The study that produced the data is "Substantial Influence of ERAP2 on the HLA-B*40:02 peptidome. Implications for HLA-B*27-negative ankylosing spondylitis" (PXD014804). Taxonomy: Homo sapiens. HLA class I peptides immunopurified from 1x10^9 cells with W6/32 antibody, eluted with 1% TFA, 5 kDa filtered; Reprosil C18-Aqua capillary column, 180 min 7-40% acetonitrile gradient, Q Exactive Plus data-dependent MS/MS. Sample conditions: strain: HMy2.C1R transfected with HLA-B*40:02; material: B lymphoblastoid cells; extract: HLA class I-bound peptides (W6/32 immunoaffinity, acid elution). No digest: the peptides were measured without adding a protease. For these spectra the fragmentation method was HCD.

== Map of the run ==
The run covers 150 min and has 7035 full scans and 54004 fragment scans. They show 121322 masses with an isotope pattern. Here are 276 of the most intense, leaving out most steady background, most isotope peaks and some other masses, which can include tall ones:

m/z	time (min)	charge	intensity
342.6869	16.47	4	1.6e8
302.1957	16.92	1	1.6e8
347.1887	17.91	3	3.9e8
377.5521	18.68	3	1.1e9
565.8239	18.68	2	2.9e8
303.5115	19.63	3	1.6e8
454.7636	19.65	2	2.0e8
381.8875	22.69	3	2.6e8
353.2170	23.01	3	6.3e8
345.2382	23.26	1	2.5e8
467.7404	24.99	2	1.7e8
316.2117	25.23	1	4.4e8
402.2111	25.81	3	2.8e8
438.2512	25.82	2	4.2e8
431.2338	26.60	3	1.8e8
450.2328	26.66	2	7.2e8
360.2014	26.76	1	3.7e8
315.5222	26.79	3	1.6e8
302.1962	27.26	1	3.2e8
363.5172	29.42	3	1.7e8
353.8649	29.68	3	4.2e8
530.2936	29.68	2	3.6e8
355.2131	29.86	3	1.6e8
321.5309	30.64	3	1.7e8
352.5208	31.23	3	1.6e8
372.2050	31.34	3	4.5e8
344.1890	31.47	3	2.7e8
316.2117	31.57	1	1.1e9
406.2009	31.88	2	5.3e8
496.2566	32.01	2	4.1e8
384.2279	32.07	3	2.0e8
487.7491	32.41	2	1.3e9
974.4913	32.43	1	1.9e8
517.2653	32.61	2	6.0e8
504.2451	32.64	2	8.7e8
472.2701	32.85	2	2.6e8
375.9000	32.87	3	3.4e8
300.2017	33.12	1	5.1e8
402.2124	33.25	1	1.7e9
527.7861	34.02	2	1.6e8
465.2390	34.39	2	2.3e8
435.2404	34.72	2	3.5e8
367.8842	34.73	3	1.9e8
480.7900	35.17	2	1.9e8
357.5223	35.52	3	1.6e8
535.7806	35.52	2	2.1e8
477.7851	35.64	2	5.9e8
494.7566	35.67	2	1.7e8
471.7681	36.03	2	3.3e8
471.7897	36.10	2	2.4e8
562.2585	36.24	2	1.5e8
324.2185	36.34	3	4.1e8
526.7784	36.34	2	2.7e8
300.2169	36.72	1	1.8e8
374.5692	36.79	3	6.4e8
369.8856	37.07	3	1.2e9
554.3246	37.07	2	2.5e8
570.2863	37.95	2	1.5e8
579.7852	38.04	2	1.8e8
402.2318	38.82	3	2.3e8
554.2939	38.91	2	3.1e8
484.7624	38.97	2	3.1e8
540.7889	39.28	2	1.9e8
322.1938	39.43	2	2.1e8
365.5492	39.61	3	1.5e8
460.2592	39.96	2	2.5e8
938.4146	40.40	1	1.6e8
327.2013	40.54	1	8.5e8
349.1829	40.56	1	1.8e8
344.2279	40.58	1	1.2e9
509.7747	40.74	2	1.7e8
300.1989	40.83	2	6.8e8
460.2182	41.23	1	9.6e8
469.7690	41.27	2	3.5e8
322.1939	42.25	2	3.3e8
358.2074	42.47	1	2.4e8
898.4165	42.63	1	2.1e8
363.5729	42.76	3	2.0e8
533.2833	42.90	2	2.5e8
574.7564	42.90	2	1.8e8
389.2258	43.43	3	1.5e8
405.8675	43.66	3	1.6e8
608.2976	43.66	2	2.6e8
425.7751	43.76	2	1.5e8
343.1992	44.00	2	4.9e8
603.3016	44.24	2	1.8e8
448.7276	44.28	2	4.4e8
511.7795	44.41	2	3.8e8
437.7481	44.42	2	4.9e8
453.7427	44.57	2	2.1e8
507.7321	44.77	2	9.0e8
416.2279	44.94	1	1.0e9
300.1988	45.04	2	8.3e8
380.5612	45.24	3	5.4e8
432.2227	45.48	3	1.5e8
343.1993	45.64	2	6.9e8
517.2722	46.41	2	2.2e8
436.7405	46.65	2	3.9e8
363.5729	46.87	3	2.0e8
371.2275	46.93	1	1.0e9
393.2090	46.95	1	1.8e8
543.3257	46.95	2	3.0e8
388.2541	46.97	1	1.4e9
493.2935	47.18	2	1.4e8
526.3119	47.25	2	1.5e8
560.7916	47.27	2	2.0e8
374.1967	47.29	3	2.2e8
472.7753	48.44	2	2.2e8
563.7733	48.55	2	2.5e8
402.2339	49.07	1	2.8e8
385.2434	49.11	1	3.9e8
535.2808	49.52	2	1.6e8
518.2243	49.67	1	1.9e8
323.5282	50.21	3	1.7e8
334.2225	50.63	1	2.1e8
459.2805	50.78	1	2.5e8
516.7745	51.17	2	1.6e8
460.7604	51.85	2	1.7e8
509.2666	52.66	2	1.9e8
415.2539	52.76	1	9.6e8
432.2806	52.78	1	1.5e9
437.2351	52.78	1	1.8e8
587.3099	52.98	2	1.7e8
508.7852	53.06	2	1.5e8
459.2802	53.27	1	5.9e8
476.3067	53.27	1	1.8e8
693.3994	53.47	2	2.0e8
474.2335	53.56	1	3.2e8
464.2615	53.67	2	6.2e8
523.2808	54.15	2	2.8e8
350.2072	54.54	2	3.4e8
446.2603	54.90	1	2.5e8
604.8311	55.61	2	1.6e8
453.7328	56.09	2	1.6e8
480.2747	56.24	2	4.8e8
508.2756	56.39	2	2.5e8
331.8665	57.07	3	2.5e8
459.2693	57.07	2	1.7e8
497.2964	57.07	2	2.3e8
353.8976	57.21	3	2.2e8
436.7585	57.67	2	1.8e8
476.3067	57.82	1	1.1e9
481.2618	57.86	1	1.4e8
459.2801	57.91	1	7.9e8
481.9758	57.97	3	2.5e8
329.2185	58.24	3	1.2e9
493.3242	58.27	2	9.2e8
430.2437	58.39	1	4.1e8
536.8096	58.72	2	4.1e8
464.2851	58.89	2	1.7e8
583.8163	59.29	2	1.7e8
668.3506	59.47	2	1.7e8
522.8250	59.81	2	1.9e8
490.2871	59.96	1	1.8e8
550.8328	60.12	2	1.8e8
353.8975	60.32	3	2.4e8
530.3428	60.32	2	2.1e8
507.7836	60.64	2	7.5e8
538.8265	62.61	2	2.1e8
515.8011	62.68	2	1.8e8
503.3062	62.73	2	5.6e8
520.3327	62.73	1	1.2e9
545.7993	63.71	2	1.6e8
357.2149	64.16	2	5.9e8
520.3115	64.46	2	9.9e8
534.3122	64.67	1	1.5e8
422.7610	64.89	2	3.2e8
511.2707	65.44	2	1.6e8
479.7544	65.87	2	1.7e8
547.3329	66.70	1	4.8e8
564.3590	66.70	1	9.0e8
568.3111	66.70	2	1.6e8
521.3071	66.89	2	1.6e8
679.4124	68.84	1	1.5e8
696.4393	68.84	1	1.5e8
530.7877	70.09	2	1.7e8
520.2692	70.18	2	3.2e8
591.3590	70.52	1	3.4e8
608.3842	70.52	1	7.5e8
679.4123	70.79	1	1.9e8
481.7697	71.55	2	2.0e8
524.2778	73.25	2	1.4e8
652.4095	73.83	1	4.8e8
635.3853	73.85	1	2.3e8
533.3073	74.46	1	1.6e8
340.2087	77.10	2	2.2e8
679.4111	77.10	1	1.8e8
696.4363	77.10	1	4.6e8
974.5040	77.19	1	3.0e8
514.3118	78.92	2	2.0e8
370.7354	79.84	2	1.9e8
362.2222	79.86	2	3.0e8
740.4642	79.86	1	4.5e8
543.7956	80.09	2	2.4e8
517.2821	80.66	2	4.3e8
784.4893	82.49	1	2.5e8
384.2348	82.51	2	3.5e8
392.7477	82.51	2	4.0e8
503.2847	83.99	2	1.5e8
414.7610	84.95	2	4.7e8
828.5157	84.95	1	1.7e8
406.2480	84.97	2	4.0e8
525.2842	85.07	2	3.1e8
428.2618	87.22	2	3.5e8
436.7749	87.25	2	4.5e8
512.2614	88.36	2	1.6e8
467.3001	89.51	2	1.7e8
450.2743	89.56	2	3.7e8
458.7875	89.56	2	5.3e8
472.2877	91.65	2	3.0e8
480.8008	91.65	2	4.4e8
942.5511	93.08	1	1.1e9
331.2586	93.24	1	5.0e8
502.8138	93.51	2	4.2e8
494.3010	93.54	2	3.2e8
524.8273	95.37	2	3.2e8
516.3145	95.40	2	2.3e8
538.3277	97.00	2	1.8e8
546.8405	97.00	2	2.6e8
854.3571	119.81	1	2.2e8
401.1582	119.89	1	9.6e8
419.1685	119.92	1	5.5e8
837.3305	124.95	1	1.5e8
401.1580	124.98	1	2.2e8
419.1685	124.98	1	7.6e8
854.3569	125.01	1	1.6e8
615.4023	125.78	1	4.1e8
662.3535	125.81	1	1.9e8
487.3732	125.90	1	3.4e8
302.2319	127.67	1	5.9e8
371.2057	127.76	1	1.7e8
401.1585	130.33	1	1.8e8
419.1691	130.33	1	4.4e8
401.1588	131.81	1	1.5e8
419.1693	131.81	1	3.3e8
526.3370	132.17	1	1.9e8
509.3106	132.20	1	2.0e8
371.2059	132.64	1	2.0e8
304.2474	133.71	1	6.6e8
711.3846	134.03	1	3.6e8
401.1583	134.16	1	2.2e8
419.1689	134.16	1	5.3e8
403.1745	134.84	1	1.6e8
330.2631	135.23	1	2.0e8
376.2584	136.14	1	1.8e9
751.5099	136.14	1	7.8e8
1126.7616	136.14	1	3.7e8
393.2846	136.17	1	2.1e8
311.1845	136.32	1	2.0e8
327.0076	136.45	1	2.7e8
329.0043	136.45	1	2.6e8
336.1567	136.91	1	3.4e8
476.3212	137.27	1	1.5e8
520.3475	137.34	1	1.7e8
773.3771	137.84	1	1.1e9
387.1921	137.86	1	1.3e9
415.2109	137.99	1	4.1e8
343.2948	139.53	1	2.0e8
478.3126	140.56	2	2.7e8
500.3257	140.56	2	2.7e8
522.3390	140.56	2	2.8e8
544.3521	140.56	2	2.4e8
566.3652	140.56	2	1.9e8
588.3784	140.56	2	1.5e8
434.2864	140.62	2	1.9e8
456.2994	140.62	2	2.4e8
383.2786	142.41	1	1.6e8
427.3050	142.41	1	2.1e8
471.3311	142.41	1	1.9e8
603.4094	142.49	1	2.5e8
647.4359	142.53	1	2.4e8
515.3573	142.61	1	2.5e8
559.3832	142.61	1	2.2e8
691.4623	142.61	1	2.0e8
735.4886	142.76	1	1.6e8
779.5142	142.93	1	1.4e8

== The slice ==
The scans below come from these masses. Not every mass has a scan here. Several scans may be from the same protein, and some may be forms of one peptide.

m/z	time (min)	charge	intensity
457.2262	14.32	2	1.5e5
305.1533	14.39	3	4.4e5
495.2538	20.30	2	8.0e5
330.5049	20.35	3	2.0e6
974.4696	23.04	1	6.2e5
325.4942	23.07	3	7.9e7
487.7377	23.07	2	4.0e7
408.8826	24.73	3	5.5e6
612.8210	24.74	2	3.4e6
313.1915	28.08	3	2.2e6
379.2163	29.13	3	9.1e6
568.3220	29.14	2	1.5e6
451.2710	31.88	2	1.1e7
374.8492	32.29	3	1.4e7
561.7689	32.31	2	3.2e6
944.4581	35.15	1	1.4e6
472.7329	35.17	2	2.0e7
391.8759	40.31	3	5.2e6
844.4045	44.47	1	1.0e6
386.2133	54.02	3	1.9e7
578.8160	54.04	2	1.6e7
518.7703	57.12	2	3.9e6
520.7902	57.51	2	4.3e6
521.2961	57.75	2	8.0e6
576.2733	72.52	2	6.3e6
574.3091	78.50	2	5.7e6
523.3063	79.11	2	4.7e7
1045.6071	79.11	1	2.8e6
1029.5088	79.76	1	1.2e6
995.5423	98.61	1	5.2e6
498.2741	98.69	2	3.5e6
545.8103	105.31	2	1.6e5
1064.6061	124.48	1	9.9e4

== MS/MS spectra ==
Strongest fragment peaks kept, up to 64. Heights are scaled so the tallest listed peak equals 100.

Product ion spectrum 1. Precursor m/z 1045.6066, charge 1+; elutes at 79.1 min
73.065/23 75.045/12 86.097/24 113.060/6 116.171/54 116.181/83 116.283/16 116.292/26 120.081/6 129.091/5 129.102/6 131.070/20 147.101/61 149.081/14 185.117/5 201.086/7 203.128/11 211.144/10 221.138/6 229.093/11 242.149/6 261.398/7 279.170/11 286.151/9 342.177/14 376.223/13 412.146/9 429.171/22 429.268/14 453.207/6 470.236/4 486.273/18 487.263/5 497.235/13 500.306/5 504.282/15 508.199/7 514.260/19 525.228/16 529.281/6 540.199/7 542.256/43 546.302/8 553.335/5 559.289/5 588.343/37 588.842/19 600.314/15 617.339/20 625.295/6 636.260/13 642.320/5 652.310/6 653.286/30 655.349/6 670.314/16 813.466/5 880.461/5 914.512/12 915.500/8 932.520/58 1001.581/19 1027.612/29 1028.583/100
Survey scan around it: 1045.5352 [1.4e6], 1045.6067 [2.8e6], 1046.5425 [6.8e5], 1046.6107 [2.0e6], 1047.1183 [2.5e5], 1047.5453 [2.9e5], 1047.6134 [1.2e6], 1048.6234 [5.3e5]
Peptide: REFIAPVTL (99%)
Matched peaks:
86.097: Imm-L/I
120.081: Imm-F
286.151: b2
429.268: y4
500.306: y5
529.281: b4-NH3
546.302: b4
600.314: b5-NH3
617.339: b5
813.466: b7
914.512: b8
1028.583: p-NH3
Probable second peptide in the scan: AENNIQPIF, 1+, precursor 1045.53. Ions: b2 201.086, y2 279.170, y3 376.223, b4 429.171, y4 504.282, b5 542.256, b6 670.314

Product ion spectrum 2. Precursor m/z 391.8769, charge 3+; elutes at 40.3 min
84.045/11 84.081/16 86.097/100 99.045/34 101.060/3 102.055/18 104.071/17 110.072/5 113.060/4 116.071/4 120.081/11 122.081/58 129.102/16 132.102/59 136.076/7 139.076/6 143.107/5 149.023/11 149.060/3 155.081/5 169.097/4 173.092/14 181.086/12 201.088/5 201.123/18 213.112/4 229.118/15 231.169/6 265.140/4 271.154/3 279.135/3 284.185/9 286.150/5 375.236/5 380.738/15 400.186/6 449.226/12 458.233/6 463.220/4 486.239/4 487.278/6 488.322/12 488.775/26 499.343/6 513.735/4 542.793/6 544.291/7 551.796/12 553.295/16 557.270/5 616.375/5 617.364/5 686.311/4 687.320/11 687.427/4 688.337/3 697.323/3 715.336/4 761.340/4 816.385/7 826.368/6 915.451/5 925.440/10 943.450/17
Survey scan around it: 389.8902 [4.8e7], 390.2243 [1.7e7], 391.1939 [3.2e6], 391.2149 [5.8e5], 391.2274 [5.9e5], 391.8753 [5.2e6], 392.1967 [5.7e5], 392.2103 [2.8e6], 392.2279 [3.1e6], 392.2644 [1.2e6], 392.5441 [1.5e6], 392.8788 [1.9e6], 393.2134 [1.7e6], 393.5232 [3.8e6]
Peptide: AEREAEIRSL (90%)
Matched peaks:
84.045: Imm-E-H2O
86.097: Imm-L/I
102.055: Imm-E
132.102: y1
173.092: a2
201.088: b2
201.123: y2-H2O
279.135: b5++
375.236: y3
487.278: y8++
488.322: y4
542.793: y9-H2O++
551.796: y9++
557.270: b5
617.364: y5
686.311: b6

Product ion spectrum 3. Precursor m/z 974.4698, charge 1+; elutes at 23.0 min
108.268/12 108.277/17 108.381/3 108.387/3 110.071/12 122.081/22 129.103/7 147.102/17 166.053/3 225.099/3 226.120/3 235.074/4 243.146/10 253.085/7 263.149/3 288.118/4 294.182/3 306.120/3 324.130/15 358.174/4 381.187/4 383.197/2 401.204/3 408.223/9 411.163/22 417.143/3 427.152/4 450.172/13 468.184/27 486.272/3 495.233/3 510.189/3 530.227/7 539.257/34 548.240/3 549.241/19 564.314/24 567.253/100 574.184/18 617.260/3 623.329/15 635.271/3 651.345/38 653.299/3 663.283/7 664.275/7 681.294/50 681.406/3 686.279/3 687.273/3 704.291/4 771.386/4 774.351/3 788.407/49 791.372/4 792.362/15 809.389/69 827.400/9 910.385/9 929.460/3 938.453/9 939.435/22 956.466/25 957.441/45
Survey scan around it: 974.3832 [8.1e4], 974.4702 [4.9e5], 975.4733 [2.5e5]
Peptide: GEHSGVNKF (99%)
Matched peaks:
110.071: Imm-H
225.099: int(HS)
243.146: int(NK)
294.182: y2
324.130: b3
358.174: int(SGVN)
381.187: int(HSGV)
408.223: y3
411.163: b4
450.172: b5-H2O
468.184: b5
539.257: a6
549.241: b6-H2O
564.314: y5
567.253: b6
651.345: y6
653.299: a7
663.283: b7-H2O
664.275: b7-NH3
681.294: b7
771.386: y7-NH3
788.407: y7
791.372: b8-H2O
792.362: b8-NH3
809.389: b8
956.466: p-H2O
957.441: p-NH3

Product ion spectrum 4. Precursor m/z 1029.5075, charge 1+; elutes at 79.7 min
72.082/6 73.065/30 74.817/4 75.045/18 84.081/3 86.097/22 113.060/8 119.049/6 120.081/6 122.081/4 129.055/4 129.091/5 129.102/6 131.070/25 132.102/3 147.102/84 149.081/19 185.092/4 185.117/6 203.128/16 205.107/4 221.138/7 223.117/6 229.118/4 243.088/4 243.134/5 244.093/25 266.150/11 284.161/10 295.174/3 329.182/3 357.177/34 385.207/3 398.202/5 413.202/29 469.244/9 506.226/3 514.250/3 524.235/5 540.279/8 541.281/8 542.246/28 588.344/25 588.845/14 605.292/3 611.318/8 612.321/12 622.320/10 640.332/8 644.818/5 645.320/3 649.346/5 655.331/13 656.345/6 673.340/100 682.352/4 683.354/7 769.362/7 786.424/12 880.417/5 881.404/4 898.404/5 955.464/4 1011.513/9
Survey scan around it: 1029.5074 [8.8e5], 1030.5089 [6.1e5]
Peptide: NELPSVEEL (99%)
Matched peaks:
72.082: Imm-V
86.097: Imm-L/I
132.102: y1
243.134: y2-H2O
244.093: b2
266.150: int(PSV-H2O)
284.161: int(PSV)
329.182: a3
357.177: b3
413.202: int(PSVE)
524.235: b5-NH3
542.246: int(PSVEE)
622.320: b6-H2O
640.332: b6
655.331: y6-H2O
673.340: y6
786.424: y7

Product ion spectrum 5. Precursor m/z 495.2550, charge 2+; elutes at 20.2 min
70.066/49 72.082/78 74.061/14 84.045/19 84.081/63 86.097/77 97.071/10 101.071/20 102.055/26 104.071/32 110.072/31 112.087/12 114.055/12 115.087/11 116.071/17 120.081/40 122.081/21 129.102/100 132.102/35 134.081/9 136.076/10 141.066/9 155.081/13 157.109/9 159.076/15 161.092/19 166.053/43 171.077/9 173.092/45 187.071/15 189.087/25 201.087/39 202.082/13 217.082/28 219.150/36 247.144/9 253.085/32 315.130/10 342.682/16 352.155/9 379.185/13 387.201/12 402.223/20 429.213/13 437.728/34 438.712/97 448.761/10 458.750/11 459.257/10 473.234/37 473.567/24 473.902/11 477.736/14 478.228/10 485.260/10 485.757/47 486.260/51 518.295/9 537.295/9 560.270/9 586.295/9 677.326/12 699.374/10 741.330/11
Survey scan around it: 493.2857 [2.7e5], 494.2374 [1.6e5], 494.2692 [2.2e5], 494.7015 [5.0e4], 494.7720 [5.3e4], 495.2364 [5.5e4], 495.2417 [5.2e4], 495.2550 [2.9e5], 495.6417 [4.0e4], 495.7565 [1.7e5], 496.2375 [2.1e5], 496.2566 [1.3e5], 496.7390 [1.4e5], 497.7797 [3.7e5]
Peptide: GEREERTL (85%); other (15%)
Matched peaks:
74.061: Imm-T
84.045: Imm-E-H2O
86.097: Imm-L/I
102.055: Imm-E
112.087: Imm-R-NH3
132.102: y1
159.076: a2
187.071: b2
379.185: b6++
402.223: y6++
518.295: y4

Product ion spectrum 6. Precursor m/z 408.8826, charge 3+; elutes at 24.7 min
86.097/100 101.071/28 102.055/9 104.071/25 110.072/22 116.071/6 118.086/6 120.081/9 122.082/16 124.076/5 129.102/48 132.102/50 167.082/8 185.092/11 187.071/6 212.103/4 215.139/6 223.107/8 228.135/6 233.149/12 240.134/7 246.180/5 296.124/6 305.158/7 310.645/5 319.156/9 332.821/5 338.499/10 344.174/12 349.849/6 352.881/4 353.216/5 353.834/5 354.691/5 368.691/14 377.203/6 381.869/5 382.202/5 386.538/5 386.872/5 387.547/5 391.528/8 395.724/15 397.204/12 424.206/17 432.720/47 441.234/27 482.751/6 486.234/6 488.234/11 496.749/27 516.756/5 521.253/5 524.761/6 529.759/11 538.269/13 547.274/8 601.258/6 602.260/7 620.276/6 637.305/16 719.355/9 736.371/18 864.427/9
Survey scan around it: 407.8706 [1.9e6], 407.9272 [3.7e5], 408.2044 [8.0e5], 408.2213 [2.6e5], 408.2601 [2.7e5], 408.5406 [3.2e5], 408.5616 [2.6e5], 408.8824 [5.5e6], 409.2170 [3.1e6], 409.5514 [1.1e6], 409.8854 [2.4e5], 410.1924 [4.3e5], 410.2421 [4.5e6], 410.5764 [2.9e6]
Peptide: KENQHVQQTL (99%)
Matched peaks:
86.097: Imm-L/I
101.071: Imm-Q
102.055: Imm-E
110.072: Imm-H
132.102: y1
215.139: y2-H2O
228.135: int(VQ)
233.149: y2
240.134: b2-H2O
310.645: b5-NH3++
319.156: b5++
354.691: y6-NH3++
368.691: b6++
424.206: b7-NH3++
432.720: b7++
488.234: b8-NH3++
496.749: b8++
538.269: b9-H2O++
547.274: b9++
620.276: b5-NH3
637.305: b5
719.355: b6-NH3
736.371: b6
864.427: b7

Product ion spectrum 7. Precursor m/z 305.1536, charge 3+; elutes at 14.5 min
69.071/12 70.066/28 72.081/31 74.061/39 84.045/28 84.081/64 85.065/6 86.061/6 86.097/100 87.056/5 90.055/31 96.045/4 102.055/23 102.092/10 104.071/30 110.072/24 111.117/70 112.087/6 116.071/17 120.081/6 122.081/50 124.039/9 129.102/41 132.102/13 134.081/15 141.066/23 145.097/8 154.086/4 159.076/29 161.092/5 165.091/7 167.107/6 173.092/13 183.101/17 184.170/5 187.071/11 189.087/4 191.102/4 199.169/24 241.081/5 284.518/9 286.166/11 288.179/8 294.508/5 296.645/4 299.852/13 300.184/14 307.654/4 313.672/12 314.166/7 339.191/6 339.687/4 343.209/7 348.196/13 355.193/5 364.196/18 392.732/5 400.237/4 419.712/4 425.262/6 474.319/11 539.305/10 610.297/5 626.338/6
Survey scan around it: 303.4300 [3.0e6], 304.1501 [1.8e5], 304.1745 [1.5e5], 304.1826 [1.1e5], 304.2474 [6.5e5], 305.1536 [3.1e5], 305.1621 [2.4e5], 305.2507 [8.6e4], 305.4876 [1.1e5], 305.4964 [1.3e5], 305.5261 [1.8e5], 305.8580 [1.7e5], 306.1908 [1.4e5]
Peptide: GETSNHRL (98%)
Matched peaks:
74.061: Imm-T
84.045: Imm-E-H2O
86.097: Imm-L/I
87.056: Imm-N
102.055: Imm-E
110.072: Imm-H
112.087: Imm-R-NH3
132.102: y1
159.076: a2
187.071: b2
313.672: y5++
355.193: y6-H2O++
364.196: y6++
419.712: y7-H2O++
425.262: y3
539.305: y4
626.338: y5

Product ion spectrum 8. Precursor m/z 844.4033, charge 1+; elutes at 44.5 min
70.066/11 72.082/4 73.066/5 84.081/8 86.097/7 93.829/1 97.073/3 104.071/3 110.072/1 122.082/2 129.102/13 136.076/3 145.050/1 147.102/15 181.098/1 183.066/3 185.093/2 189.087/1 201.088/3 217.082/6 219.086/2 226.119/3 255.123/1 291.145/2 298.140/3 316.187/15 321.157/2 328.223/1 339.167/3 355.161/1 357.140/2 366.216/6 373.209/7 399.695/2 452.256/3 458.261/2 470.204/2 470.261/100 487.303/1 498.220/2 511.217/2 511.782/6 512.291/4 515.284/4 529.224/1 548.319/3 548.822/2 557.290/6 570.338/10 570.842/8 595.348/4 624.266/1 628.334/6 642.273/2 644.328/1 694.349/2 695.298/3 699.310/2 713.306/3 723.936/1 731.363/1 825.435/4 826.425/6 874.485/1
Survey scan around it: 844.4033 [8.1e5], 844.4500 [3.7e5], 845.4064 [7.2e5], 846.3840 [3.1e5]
Peptide: AESSPGPSL (99%)
Matched peaks:
70.066: Imm-P
86.097: Imm-L/I
185.093: int(SP)
189.087: int(ES-CO)
201.088: b2
217.082: int(ES)
316.187: y3
339.167: int(SPGP)
357.140: b4-H2O
373.209: y4
452.256: y5-H2O
470.261: y5
511.217: b6-H2O
529.224: b6
557.290: y6
644.328: y7
695.298: b8-H2O
713.306: b8

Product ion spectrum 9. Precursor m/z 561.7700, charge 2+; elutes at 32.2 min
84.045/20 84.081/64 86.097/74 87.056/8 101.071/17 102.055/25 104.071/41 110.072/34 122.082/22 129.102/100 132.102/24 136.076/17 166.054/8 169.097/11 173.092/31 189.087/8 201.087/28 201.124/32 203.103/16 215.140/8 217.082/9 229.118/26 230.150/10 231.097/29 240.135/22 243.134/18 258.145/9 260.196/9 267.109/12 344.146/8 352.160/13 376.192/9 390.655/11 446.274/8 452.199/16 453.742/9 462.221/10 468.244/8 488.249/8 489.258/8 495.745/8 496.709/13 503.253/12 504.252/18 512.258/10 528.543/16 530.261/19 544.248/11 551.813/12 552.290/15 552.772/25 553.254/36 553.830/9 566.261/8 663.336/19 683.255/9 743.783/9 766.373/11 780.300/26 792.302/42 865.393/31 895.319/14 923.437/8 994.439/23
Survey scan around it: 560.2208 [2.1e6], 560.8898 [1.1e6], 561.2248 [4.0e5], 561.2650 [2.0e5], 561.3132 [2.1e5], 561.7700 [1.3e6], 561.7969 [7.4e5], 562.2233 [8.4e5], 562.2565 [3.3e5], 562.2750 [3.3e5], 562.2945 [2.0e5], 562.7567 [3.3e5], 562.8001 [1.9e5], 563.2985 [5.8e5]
Peptide: KESDGFHRF (90%)
Matched peaks:
84.045: Imm-E-H2O
84.081: Imm-K-NH3
102.055: Imm-E
110.072: Imm-H
230.150: a2
240.135: b2-H2O
258.145: b2
552.772: p-H2O++
553.254: p-NH3++
663.336: y5
865.393: y7
994.439: y8

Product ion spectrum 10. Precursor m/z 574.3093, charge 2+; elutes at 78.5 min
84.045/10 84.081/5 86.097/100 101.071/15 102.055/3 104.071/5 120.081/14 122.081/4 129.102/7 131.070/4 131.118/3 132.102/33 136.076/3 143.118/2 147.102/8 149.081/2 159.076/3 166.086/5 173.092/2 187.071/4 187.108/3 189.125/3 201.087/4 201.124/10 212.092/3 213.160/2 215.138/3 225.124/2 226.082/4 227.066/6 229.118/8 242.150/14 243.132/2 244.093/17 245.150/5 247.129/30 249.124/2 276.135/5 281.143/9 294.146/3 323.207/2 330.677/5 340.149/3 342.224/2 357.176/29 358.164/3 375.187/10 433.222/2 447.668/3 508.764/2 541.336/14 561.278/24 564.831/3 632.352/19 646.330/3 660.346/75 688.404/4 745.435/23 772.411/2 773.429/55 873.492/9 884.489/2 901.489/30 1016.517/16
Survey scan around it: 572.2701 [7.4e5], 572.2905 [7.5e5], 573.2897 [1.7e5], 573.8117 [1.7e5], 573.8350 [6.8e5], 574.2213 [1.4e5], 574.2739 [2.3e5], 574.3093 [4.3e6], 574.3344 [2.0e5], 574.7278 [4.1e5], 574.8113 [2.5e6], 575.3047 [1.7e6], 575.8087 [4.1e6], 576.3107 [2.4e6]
Peptide: REFQVIQDL (99%)
Matched peaks:
84.045: Imm-E-H2O
86.097: Imm-L/I
101.071: Imm-Q
102.055: Imm-E
120.081: Imm-F
132.102: y1
213.160: int(VI)
229.118: y2-H2O
242.150: int(IQ)
244.093: int(QD)
247.129: y2
276.135: int(FQ)
281.143: b4++
330.677: b5++
357.176: y3-H2O
358.164: y3-NH3
375.187: y3
433.222: b3
508.764: b8++
561.278: b4
632.352: a5
660.346: b5
745.435: a6
773.429: b6
873.492: a7
901.489: b7
1016.517: b8

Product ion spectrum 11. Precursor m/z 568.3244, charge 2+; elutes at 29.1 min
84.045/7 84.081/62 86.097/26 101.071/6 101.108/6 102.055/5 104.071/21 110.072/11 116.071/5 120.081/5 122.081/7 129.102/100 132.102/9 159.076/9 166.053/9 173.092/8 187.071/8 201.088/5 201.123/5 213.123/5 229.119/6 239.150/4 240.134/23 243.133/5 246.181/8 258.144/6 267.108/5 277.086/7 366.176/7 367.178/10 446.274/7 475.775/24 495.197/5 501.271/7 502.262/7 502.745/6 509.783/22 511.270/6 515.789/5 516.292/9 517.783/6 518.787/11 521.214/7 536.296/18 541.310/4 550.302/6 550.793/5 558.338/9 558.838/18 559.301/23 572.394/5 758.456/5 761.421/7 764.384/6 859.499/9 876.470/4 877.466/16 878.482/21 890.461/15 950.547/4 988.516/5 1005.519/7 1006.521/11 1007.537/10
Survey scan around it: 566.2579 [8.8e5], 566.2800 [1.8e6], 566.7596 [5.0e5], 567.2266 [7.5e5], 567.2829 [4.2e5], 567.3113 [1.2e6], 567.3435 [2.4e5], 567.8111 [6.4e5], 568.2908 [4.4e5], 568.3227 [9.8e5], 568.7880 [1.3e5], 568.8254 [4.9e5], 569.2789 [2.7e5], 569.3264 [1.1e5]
Peptide: KEFKEVEKV (99%)
Matched peaks:
84.045: Imm-E-H2O
84.081: Imm-K-NH3
101.108: a1
102.055: Imm-E
120.081: Imm-F
240.134: b2-H2O
246.181: y2
258.144: b2
501.271: b8-NH3++
509.783: b8++
761.421: b6
890.461: b7
1007.537: y8

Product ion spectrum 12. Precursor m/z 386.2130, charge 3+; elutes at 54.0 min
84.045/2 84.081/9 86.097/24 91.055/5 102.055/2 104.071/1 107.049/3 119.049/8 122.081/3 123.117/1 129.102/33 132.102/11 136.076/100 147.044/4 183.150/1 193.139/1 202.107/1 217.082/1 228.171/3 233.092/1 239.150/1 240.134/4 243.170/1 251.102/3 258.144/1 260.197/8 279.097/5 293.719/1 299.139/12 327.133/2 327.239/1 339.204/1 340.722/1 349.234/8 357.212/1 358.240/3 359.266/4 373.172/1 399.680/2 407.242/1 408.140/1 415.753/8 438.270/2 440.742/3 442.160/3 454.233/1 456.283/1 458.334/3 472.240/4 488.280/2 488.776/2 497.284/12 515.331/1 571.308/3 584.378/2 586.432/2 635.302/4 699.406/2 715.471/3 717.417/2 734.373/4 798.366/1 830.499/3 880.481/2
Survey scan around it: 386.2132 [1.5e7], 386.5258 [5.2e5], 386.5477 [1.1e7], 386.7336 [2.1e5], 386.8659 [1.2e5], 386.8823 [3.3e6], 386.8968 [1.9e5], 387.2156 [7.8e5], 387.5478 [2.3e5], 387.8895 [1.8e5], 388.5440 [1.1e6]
Peptide: YYDEKVVKL (99%)
Matched peaks:
84.045: Imm-E-H2O
84.081: Imm-K-NH3
86.097: Imm-L/I
102.055: Imm-E
132.102: y1
136.076: Imm-Y
228.171: int(KV)
240.134: int(EK-H2O)
243.170: y2-NH3
251.102: int(YD-CO)
258.144: int(EK)
260.197: y2
279.097: int(YD)
293.719: y5++
299.139: a2
327.133: b2
327.239: int(KVV)
339.204: int(EKV-H2O)
349.234: y6-H2O++
357.212: int(EKV)
358.240: y6++
359.266: y3
373.172: int(DEK)
407.242: y7-NH3++
408.140: int(YDE)
415.753: y7++
442.160: b3
456.283: int(EKVV)
458.334: y4
472.240: int(DEKV)
488.280: y8-H2O++
488.776: y8-NH3++
497.284: y8++
586.432: y5
715.471: y6
798.366: b6
830.499: y7

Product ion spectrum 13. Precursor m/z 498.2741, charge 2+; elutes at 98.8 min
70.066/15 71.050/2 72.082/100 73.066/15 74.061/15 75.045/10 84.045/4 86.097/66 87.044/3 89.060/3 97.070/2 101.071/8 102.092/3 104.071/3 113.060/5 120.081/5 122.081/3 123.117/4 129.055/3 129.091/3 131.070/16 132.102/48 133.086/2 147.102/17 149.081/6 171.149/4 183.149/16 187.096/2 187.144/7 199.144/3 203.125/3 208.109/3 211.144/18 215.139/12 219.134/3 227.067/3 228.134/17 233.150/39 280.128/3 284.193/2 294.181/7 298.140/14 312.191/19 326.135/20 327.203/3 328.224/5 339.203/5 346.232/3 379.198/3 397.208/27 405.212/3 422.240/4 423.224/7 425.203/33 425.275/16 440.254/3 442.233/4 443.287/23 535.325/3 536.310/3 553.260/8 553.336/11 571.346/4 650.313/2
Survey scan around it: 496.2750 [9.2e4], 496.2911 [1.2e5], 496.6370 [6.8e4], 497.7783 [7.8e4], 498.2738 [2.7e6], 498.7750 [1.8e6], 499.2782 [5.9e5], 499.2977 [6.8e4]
Peptide: (pyro)-QDVVQPLTL (99%)
Matched peaks:
70.066: Imm-P
72.082: Imm-V
74.061: Imm-T
84.045: a1
86.097: Imm-L/I
101.071: Imm-Q
132.102: y1
171.149: int(VV-CO)
183.149: int(PL-CO)
199.144: int(VV)
211.144: int(PL)
215.139: y2-H2O
227.067: b2
228.134: int(VQ)
233.150: y2
294.181: int(PLT-H2O)
298.140: a3
312.191: int(PLT)
326.135: b3
327.203: int(VVQ)
328.224: y3-H2O
339.203: int(QPL)
346.232: y3
397.208: a4
425.203: b4
425.275: y4-H2O
440.254: int(QPLT)
442.233: int(DVVQ)
443.287: y4
553.260: b5
553.336: y5-H2O
571.346: y5
650.313: b6

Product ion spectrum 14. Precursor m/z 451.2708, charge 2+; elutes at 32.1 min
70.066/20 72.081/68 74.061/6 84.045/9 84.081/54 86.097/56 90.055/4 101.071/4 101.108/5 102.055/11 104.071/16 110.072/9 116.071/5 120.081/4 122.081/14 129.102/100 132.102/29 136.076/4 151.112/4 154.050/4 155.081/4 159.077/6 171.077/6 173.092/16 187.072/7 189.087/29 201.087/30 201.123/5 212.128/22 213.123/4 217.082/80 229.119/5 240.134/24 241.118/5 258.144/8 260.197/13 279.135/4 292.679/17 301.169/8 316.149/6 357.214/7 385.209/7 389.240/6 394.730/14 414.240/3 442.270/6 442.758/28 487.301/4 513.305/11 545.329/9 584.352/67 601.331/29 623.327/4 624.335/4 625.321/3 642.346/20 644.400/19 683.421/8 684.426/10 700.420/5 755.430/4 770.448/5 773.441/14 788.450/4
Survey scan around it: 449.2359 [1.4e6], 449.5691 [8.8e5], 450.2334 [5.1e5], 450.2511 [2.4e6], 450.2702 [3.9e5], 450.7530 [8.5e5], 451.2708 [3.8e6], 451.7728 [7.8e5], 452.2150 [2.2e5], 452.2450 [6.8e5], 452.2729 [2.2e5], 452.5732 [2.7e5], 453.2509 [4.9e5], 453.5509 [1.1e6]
Peptide: KEVGVEKL (99%)
Matched peaks:
72.081: Imm-V
84.045: Imm-E-H2O
84.081: Imm-K-NH3
86.097: Imm-L/I
101.108: a1
102.055: Imm-E
132.102: y1
240.134: b2-H2O
241.118: b2-NH3
258.144: b2
260.197: y2
357.214: b3
385.209: int(EVGV)
389.240: y3
414.240: b4
442.270: p-H2O++
442.758: p-NH3++
513.305: b5
545.329: y5
624.335: b6-H2O
625.321: b6-NH3
642.346: b6
644.400: y6
755.430: y7-H2O
770.448: b7
773.441: y7

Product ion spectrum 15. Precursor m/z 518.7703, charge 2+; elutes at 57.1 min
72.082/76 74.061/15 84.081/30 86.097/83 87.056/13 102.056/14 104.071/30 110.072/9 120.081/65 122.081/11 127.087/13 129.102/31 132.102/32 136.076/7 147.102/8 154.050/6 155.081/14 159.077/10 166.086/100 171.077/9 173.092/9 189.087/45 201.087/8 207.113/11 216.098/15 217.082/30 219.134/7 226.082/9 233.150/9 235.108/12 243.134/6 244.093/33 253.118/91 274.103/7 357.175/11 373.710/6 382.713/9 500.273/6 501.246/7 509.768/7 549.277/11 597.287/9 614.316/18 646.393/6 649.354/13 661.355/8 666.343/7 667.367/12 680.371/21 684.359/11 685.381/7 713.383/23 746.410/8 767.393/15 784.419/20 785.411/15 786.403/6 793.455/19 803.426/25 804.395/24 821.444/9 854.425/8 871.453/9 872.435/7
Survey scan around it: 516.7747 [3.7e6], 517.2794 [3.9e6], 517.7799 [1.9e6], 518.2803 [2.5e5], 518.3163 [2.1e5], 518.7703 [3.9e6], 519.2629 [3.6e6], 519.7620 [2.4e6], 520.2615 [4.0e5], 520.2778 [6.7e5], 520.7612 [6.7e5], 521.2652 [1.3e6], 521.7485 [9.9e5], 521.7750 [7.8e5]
Peptide: KELENVASF (99%)
Matched peaks:
72.082: Imm-V
84.081: Imm-K-NH3
86.097: Imm-L/I
87.056: Imm-N
102.056: Imm-E
120.081: Imm-F
159.077: int(AS)
166.086: y1
216.098: int(EN-CO)
226.082: int(EN-H2O)
235.108: y2-H2O
243.134: int(EL)
244.093: int(EN)
253.118: y2
357.175: int(LEN)
500.273: b4
509.768: p-H2O++
597.287: b5-NH3
614.316: b5
713.383: b6
767.393: b7-NH3
784.419: b7
854.425: b8-NH3
871.453: b8

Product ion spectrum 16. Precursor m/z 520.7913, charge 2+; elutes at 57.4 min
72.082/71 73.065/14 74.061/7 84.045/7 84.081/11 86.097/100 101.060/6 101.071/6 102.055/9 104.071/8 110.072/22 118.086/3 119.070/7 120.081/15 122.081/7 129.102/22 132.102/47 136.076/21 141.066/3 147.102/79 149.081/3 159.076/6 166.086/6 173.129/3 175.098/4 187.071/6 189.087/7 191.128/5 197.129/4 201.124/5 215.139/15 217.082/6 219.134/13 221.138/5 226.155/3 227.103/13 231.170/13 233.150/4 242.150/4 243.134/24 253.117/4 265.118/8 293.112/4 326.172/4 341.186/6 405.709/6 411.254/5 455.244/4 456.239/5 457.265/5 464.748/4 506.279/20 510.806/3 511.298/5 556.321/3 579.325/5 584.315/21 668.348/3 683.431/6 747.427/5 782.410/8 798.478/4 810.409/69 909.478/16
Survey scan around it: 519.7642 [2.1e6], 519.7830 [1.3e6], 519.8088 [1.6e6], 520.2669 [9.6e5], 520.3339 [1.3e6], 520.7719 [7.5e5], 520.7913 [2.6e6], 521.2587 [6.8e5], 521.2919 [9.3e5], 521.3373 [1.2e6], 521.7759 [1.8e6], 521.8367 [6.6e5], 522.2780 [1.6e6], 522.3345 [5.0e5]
Peptide: NERIAPEVL (90%); QRLADPEVL (5%)
Different peptides fit this precursor.
Matched peaks (top candidate):
72.082: Imm-V
84.045: Imm-E-H2O
86.097: Imm-L/I
102.055: Imm-E
132.102: y1
227.103: int(PE)
231.170: y2
326.172: int(PEV)
341.186: b6++
405.709: b7++
455.244: b8++
457.265: y4
556.321: a5
584.315: b5
810.409: b7
909.478: b8

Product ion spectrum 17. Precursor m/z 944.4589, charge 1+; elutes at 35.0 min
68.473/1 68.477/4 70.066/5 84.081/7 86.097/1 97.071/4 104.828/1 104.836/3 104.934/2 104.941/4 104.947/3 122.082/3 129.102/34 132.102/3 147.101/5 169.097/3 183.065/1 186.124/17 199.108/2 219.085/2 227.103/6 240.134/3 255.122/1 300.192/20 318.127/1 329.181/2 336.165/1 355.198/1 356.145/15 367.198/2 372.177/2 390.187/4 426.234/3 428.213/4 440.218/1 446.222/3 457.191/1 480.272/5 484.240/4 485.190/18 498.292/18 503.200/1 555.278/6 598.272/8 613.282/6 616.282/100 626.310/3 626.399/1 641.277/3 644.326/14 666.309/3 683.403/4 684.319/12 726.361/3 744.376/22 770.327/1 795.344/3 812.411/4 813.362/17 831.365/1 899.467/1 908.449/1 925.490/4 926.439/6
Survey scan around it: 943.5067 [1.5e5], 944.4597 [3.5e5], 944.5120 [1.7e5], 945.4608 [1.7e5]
Peptide: AEKPEEEL (99%)
Matched peaks:
70.066: Imm-P
84.081: Imm-K-NH3
86.097: Imm-L/I
132.102: y1
199.108: int(PE-CO)
227.103: int(PE)
329.181: b3
355.198: int(EKP)
356.145: int(PEE)
372.177: y3-H2O
390.187: y3
426.234: b4
484.240: int(EKPE)
485.190: int(PEEE)
555.278: b5
598.272: y5-H2O
616.282: y5
666.309: b6-H2O
684.319: b6
726.361: y6-H2O
744.376: y6
795.344: b7-H2O
813.362: b7
926.439: p-H2O

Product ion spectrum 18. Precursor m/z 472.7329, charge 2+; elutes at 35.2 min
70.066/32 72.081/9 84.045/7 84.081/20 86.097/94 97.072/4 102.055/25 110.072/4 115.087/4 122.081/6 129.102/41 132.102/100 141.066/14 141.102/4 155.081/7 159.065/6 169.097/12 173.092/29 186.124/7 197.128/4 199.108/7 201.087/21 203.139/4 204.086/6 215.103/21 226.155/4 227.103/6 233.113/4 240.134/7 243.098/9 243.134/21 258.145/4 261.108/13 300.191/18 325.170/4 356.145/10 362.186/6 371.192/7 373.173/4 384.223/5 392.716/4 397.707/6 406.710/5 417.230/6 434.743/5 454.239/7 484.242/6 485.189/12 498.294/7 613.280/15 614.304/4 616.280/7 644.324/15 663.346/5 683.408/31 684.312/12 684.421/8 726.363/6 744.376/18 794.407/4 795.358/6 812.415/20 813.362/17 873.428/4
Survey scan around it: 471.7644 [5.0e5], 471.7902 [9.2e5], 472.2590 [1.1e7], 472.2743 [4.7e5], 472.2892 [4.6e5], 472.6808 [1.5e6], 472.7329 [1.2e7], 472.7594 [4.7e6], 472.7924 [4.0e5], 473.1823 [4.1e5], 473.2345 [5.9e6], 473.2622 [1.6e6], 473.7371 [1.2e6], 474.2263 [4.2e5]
Same neutral mass as scan 17, in a different charge state and at about the same time. Shared peaks include that scan's b6, b7, y1, y5 and y6.
Peptide: AEKPEEEL (95%)
Matched peaks:
70.066: Imm-P
84.045: Imm-E-H2O
84.081: Imm-K-NH3
86.097: Imm-L/I
102.055: Imm-E
132.102: y1
173.092: a2
199.108: int(PE-CO)
201.087: b2
226.155: int(KP)
227.103: int(PE)
240.134: int(EK-H2O)
243.134: y2-H2O
258.145: int(EK)
356.145: int(PEE)
484.242: int(EKPE)
485.189: int(PEEE)
616.280: y5
684.312: b6
726.363: y6-H2O
744.376: y6
795.358: b7-H2O
813.362: b7
873.428: y7

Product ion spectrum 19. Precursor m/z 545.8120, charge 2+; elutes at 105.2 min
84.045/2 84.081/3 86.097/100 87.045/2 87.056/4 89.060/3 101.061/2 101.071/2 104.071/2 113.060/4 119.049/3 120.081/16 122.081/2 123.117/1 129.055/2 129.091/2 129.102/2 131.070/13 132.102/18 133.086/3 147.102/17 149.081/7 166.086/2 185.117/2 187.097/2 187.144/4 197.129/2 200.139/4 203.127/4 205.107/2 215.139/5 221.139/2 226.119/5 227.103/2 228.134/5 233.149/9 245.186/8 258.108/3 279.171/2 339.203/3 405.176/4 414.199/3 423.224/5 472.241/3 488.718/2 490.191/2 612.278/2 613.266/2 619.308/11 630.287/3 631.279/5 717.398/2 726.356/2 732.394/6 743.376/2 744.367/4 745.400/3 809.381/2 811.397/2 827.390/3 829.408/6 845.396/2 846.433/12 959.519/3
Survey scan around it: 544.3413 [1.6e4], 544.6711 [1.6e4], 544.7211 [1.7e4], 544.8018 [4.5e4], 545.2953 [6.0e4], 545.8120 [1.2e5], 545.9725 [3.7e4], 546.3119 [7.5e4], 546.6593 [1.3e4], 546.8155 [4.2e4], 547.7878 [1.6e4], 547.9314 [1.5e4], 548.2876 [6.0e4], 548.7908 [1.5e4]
Peptide: KDLDFINLL (99%)
Matched peaks:
84.081: Imm-K-NH3
86.097: Imm-L/I
87.056: Imm-N
120.081: Imm-F
132.102: y1
200.139: int(IN-CO)
226.119: b2-H2O
227.103: b2-NH3
228.134: int(IN)
245.186: y2
339.203: b3-H2O
472.241: b4
619.308: b5
732.394: b6
829.408: b7-NH3
846.433: b7
959.519: b8

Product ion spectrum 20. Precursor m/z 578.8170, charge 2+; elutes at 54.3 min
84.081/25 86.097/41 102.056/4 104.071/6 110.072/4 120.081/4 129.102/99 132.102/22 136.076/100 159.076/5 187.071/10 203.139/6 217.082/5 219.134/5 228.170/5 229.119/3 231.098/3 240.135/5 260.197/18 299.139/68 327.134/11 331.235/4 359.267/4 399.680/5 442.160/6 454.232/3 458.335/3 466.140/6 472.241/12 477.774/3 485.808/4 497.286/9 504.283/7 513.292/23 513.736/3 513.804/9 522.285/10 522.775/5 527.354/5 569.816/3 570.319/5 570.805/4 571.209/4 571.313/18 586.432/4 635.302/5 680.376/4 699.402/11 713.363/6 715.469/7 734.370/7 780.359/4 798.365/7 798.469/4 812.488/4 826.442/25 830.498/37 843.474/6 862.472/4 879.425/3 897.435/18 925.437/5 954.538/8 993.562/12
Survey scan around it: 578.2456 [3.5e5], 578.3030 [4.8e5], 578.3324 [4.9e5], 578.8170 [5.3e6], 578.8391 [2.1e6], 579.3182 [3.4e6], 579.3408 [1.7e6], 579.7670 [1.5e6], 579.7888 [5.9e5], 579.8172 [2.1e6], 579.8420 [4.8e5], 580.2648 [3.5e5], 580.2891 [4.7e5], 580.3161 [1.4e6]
Same neutral mass as scan 12, at another charge and at about the same time. The peaks in common include scan 12's y1, y2, y3, y4, y5, y6, y7 and y8++.
Peptide: YYDEKVVKL (99%)
Matched peaks:
84.081: Imm-K-NH3
86.097: Imm-L/I
102.056: Imm-E
132.102: y1
136.076: Imm-Y
228.170: int(KV)
260.197: y2
299.139: a2
327.134: b2
359.267: y3
399.680: b6++
442.160: b3
458.335: y4
472.241: int(DEKV)
497.286: y8++
569.816: p-H2O++
571.209: b4
586.432: y5
715.469: y6
780.359: b6-H2O
798.365: b6
812.488: y7-H2O
830.498: y7
879.425: b7-H2O
897.435: b7
993.562: y8

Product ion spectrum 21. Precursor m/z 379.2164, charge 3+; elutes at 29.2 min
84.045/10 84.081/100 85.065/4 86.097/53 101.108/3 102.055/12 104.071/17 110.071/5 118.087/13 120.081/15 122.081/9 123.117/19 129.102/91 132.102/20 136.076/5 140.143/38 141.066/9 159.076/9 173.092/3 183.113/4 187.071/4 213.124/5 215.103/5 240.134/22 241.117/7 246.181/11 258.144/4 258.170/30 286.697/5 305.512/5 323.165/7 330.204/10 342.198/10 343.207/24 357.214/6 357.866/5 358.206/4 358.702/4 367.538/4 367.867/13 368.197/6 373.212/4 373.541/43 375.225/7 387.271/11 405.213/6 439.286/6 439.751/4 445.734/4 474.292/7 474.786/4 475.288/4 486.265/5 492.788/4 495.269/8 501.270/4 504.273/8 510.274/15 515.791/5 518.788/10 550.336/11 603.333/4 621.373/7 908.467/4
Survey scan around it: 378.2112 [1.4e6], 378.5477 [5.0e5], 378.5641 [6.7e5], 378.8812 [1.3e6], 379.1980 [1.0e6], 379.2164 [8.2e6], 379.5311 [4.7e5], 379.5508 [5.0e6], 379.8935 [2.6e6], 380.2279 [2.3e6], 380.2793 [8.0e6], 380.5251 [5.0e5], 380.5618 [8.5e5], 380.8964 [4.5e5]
Peptide: KEFKEVEKV (99%)
Matched peaks:
84.045: Imm-E-H2O
84.081: Imm-K-NH3
101.108: a1
102.055: Imm-E
118.087: y1
120.081: Imm-F
240.134: b2-H2O
241.117: b2-NH3
246.181: y2
258.144: b2
323.165: b5-NH3++
357.214: y3-H2O
373.212: p-H2O+++
373.541: p-NH3+++
375.225: y3
405.213: b3
439.751: y7++
445.734: b7++
474.292: y4
495.269: y8-H2O++
501.270: b8-NH3++
504.273: y8++
603.333: y5

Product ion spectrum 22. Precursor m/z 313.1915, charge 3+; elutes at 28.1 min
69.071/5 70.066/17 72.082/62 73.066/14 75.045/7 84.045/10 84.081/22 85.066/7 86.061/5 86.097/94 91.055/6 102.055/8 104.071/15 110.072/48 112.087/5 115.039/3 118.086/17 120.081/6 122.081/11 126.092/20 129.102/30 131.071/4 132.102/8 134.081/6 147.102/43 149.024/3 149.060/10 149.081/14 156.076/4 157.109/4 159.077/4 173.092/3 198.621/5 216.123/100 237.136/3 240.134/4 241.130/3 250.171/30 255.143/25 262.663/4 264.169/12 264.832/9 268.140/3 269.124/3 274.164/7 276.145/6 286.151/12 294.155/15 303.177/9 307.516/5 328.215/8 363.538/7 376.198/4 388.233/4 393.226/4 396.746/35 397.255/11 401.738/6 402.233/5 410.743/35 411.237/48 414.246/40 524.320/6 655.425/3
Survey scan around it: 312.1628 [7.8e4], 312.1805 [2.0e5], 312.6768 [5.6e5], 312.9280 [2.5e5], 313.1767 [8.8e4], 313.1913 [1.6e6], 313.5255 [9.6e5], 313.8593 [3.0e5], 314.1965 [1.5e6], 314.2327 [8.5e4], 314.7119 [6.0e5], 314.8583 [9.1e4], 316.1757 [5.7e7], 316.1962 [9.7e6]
Peptide: REKIGVHV (99%)
Matched peaks:
72.082: Imm-V
84.045: Imm-E-H2O
84.081: Imm-K-NH3
86.097: Imm-L/I
102.055: Imm-E
110.072: Imm-H
112.087: Imm-R-NH3
118.086: y1
198.621: b3-H2O++
237.136: y2-H2O
255.143: y2
262.663: y5++
264.169: b4++
268.140: b2-H2O
269.124: b2-NH3
286.151: b2
294.155: int(GVH)
307.516: p-NH3+++
393.226: y4-H2O
401.738: b7-H2O++
402.233: b7-NH3++
410.743: b7++
411.237: y4
414.246: b3
524.320: y5

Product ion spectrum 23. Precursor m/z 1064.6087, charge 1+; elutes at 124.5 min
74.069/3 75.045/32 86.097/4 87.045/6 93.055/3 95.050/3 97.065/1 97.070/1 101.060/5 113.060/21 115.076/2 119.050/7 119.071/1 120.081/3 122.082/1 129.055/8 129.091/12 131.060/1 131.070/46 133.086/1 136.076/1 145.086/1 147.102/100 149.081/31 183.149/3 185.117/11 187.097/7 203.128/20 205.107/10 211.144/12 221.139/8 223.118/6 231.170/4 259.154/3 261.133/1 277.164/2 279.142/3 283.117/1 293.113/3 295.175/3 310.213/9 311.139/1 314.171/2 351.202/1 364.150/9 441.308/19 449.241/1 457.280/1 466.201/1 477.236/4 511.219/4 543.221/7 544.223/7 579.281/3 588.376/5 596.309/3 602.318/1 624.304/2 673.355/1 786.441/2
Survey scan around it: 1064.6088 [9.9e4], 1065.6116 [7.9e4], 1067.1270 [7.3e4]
Peptide: YEALFPLVL (90%)
Matched peaks:
86.097: Imm-L/I
120.081: Imm-F
136.076: Imm-Y
231.170: y2
293.113: b2
364.150: b3
441.308: y4
449.241: a4
477.236: b4
588.376: y5
596.309: a5
624.304: b5

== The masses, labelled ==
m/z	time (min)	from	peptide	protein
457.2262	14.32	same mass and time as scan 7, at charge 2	GETSNHRL	KRI1
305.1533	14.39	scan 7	GETSNHRL	KRI1
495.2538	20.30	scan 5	GEREERTL	DENND2A
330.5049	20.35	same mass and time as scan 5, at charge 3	GEREERTL	DENND2A
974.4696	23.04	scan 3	GEHSGVNKF	DENND2A
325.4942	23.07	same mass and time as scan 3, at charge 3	GEHSGVNKF	DENND2A
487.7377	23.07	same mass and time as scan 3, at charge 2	GEHSGVNKF	DENND2A
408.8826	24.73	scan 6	KENQHVQQTL	FBXO5
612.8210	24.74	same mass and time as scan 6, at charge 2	KENQHVQQTL	FBXO5
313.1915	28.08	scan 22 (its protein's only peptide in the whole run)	REKIGVHV	USP44 (or a close relative) (rests on one peptide)
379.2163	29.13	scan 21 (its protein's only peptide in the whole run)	KEFKEVEKV	FAM228B (rests on one peptide)
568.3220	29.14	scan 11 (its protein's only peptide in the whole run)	KEFKEVEKV	FAM228B (rests on one peptide)
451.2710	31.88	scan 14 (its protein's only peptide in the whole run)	KEVGVEKL	MTRR (rests on one peptide)
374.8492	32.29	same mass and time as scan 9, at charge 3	KESDGFHRF	PLOD2
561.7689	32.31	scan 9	KESDGFHRF	PLOD2
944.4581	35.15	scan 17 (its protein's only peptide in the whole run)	AEKPEEEL	TOMM22 (rests on one peptide)
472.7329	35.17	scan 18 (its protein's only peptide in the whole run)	AEKPEEEL	TOMM22 (rests on one peptide)
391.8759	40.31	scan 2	AEREAEIRSL	HAUS5
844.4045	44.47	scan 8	AESSPGPSL	CRYBG1
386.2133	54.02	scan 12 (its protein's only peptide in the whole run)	YYDEKVVKL	MARS2 (rests on one peptide)
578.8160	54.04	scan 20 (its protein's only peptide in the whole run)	YYDEKVVKL	MARS2 (rests on one peptide)
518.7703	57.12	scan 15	KELENVASF	MTMR4
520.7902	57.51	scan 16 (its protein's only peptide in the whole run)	NERIAPEVL	BPGM (rests on one peptide)
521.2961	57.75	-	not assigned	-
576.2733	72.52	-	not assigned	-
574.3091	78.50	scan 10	REFQVIQDL	PIGN
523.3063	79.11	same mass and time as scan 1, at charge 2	REFIAPVTL	PLOD2
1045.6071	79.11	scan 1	REFIAPVTL	PLOD2
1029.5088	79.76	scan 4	NELPSVEEL	NAF1
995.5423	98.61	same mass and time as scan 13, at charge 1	(pyro)-QDVVQPLTL	AUP1
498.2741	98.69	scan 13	(pyro)-QDVVQPLTL	AUP1
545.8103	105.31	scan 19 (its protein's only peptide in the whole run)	KDLDFINLL	CHI3L2 (rests on one peptide)
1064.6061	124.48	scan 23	YEALFPLVL	PIGN

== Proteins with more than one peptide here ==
- Scans 1 and 9: 2 peptides of Procollagen-lysine,2-oxoglutarate 5-dioxygenase 2 (PLOD2, O00469). These scans cover residues 47-55 and 627-635 of its 737 residues.
- Scans 3 and 5: 2 peptides of DENN domain-containing protein 2A (DENND2A, Q9ULE3). These scans cover residues 921-928 and 987-995 of its 1009 residues.
- Scans 10 and 23: 2 peptides of GPI ethanolamine phosphate transferase 1 (PIGN, O95427). These scans cover residues 524-532 and 728-736 of its 931 residues.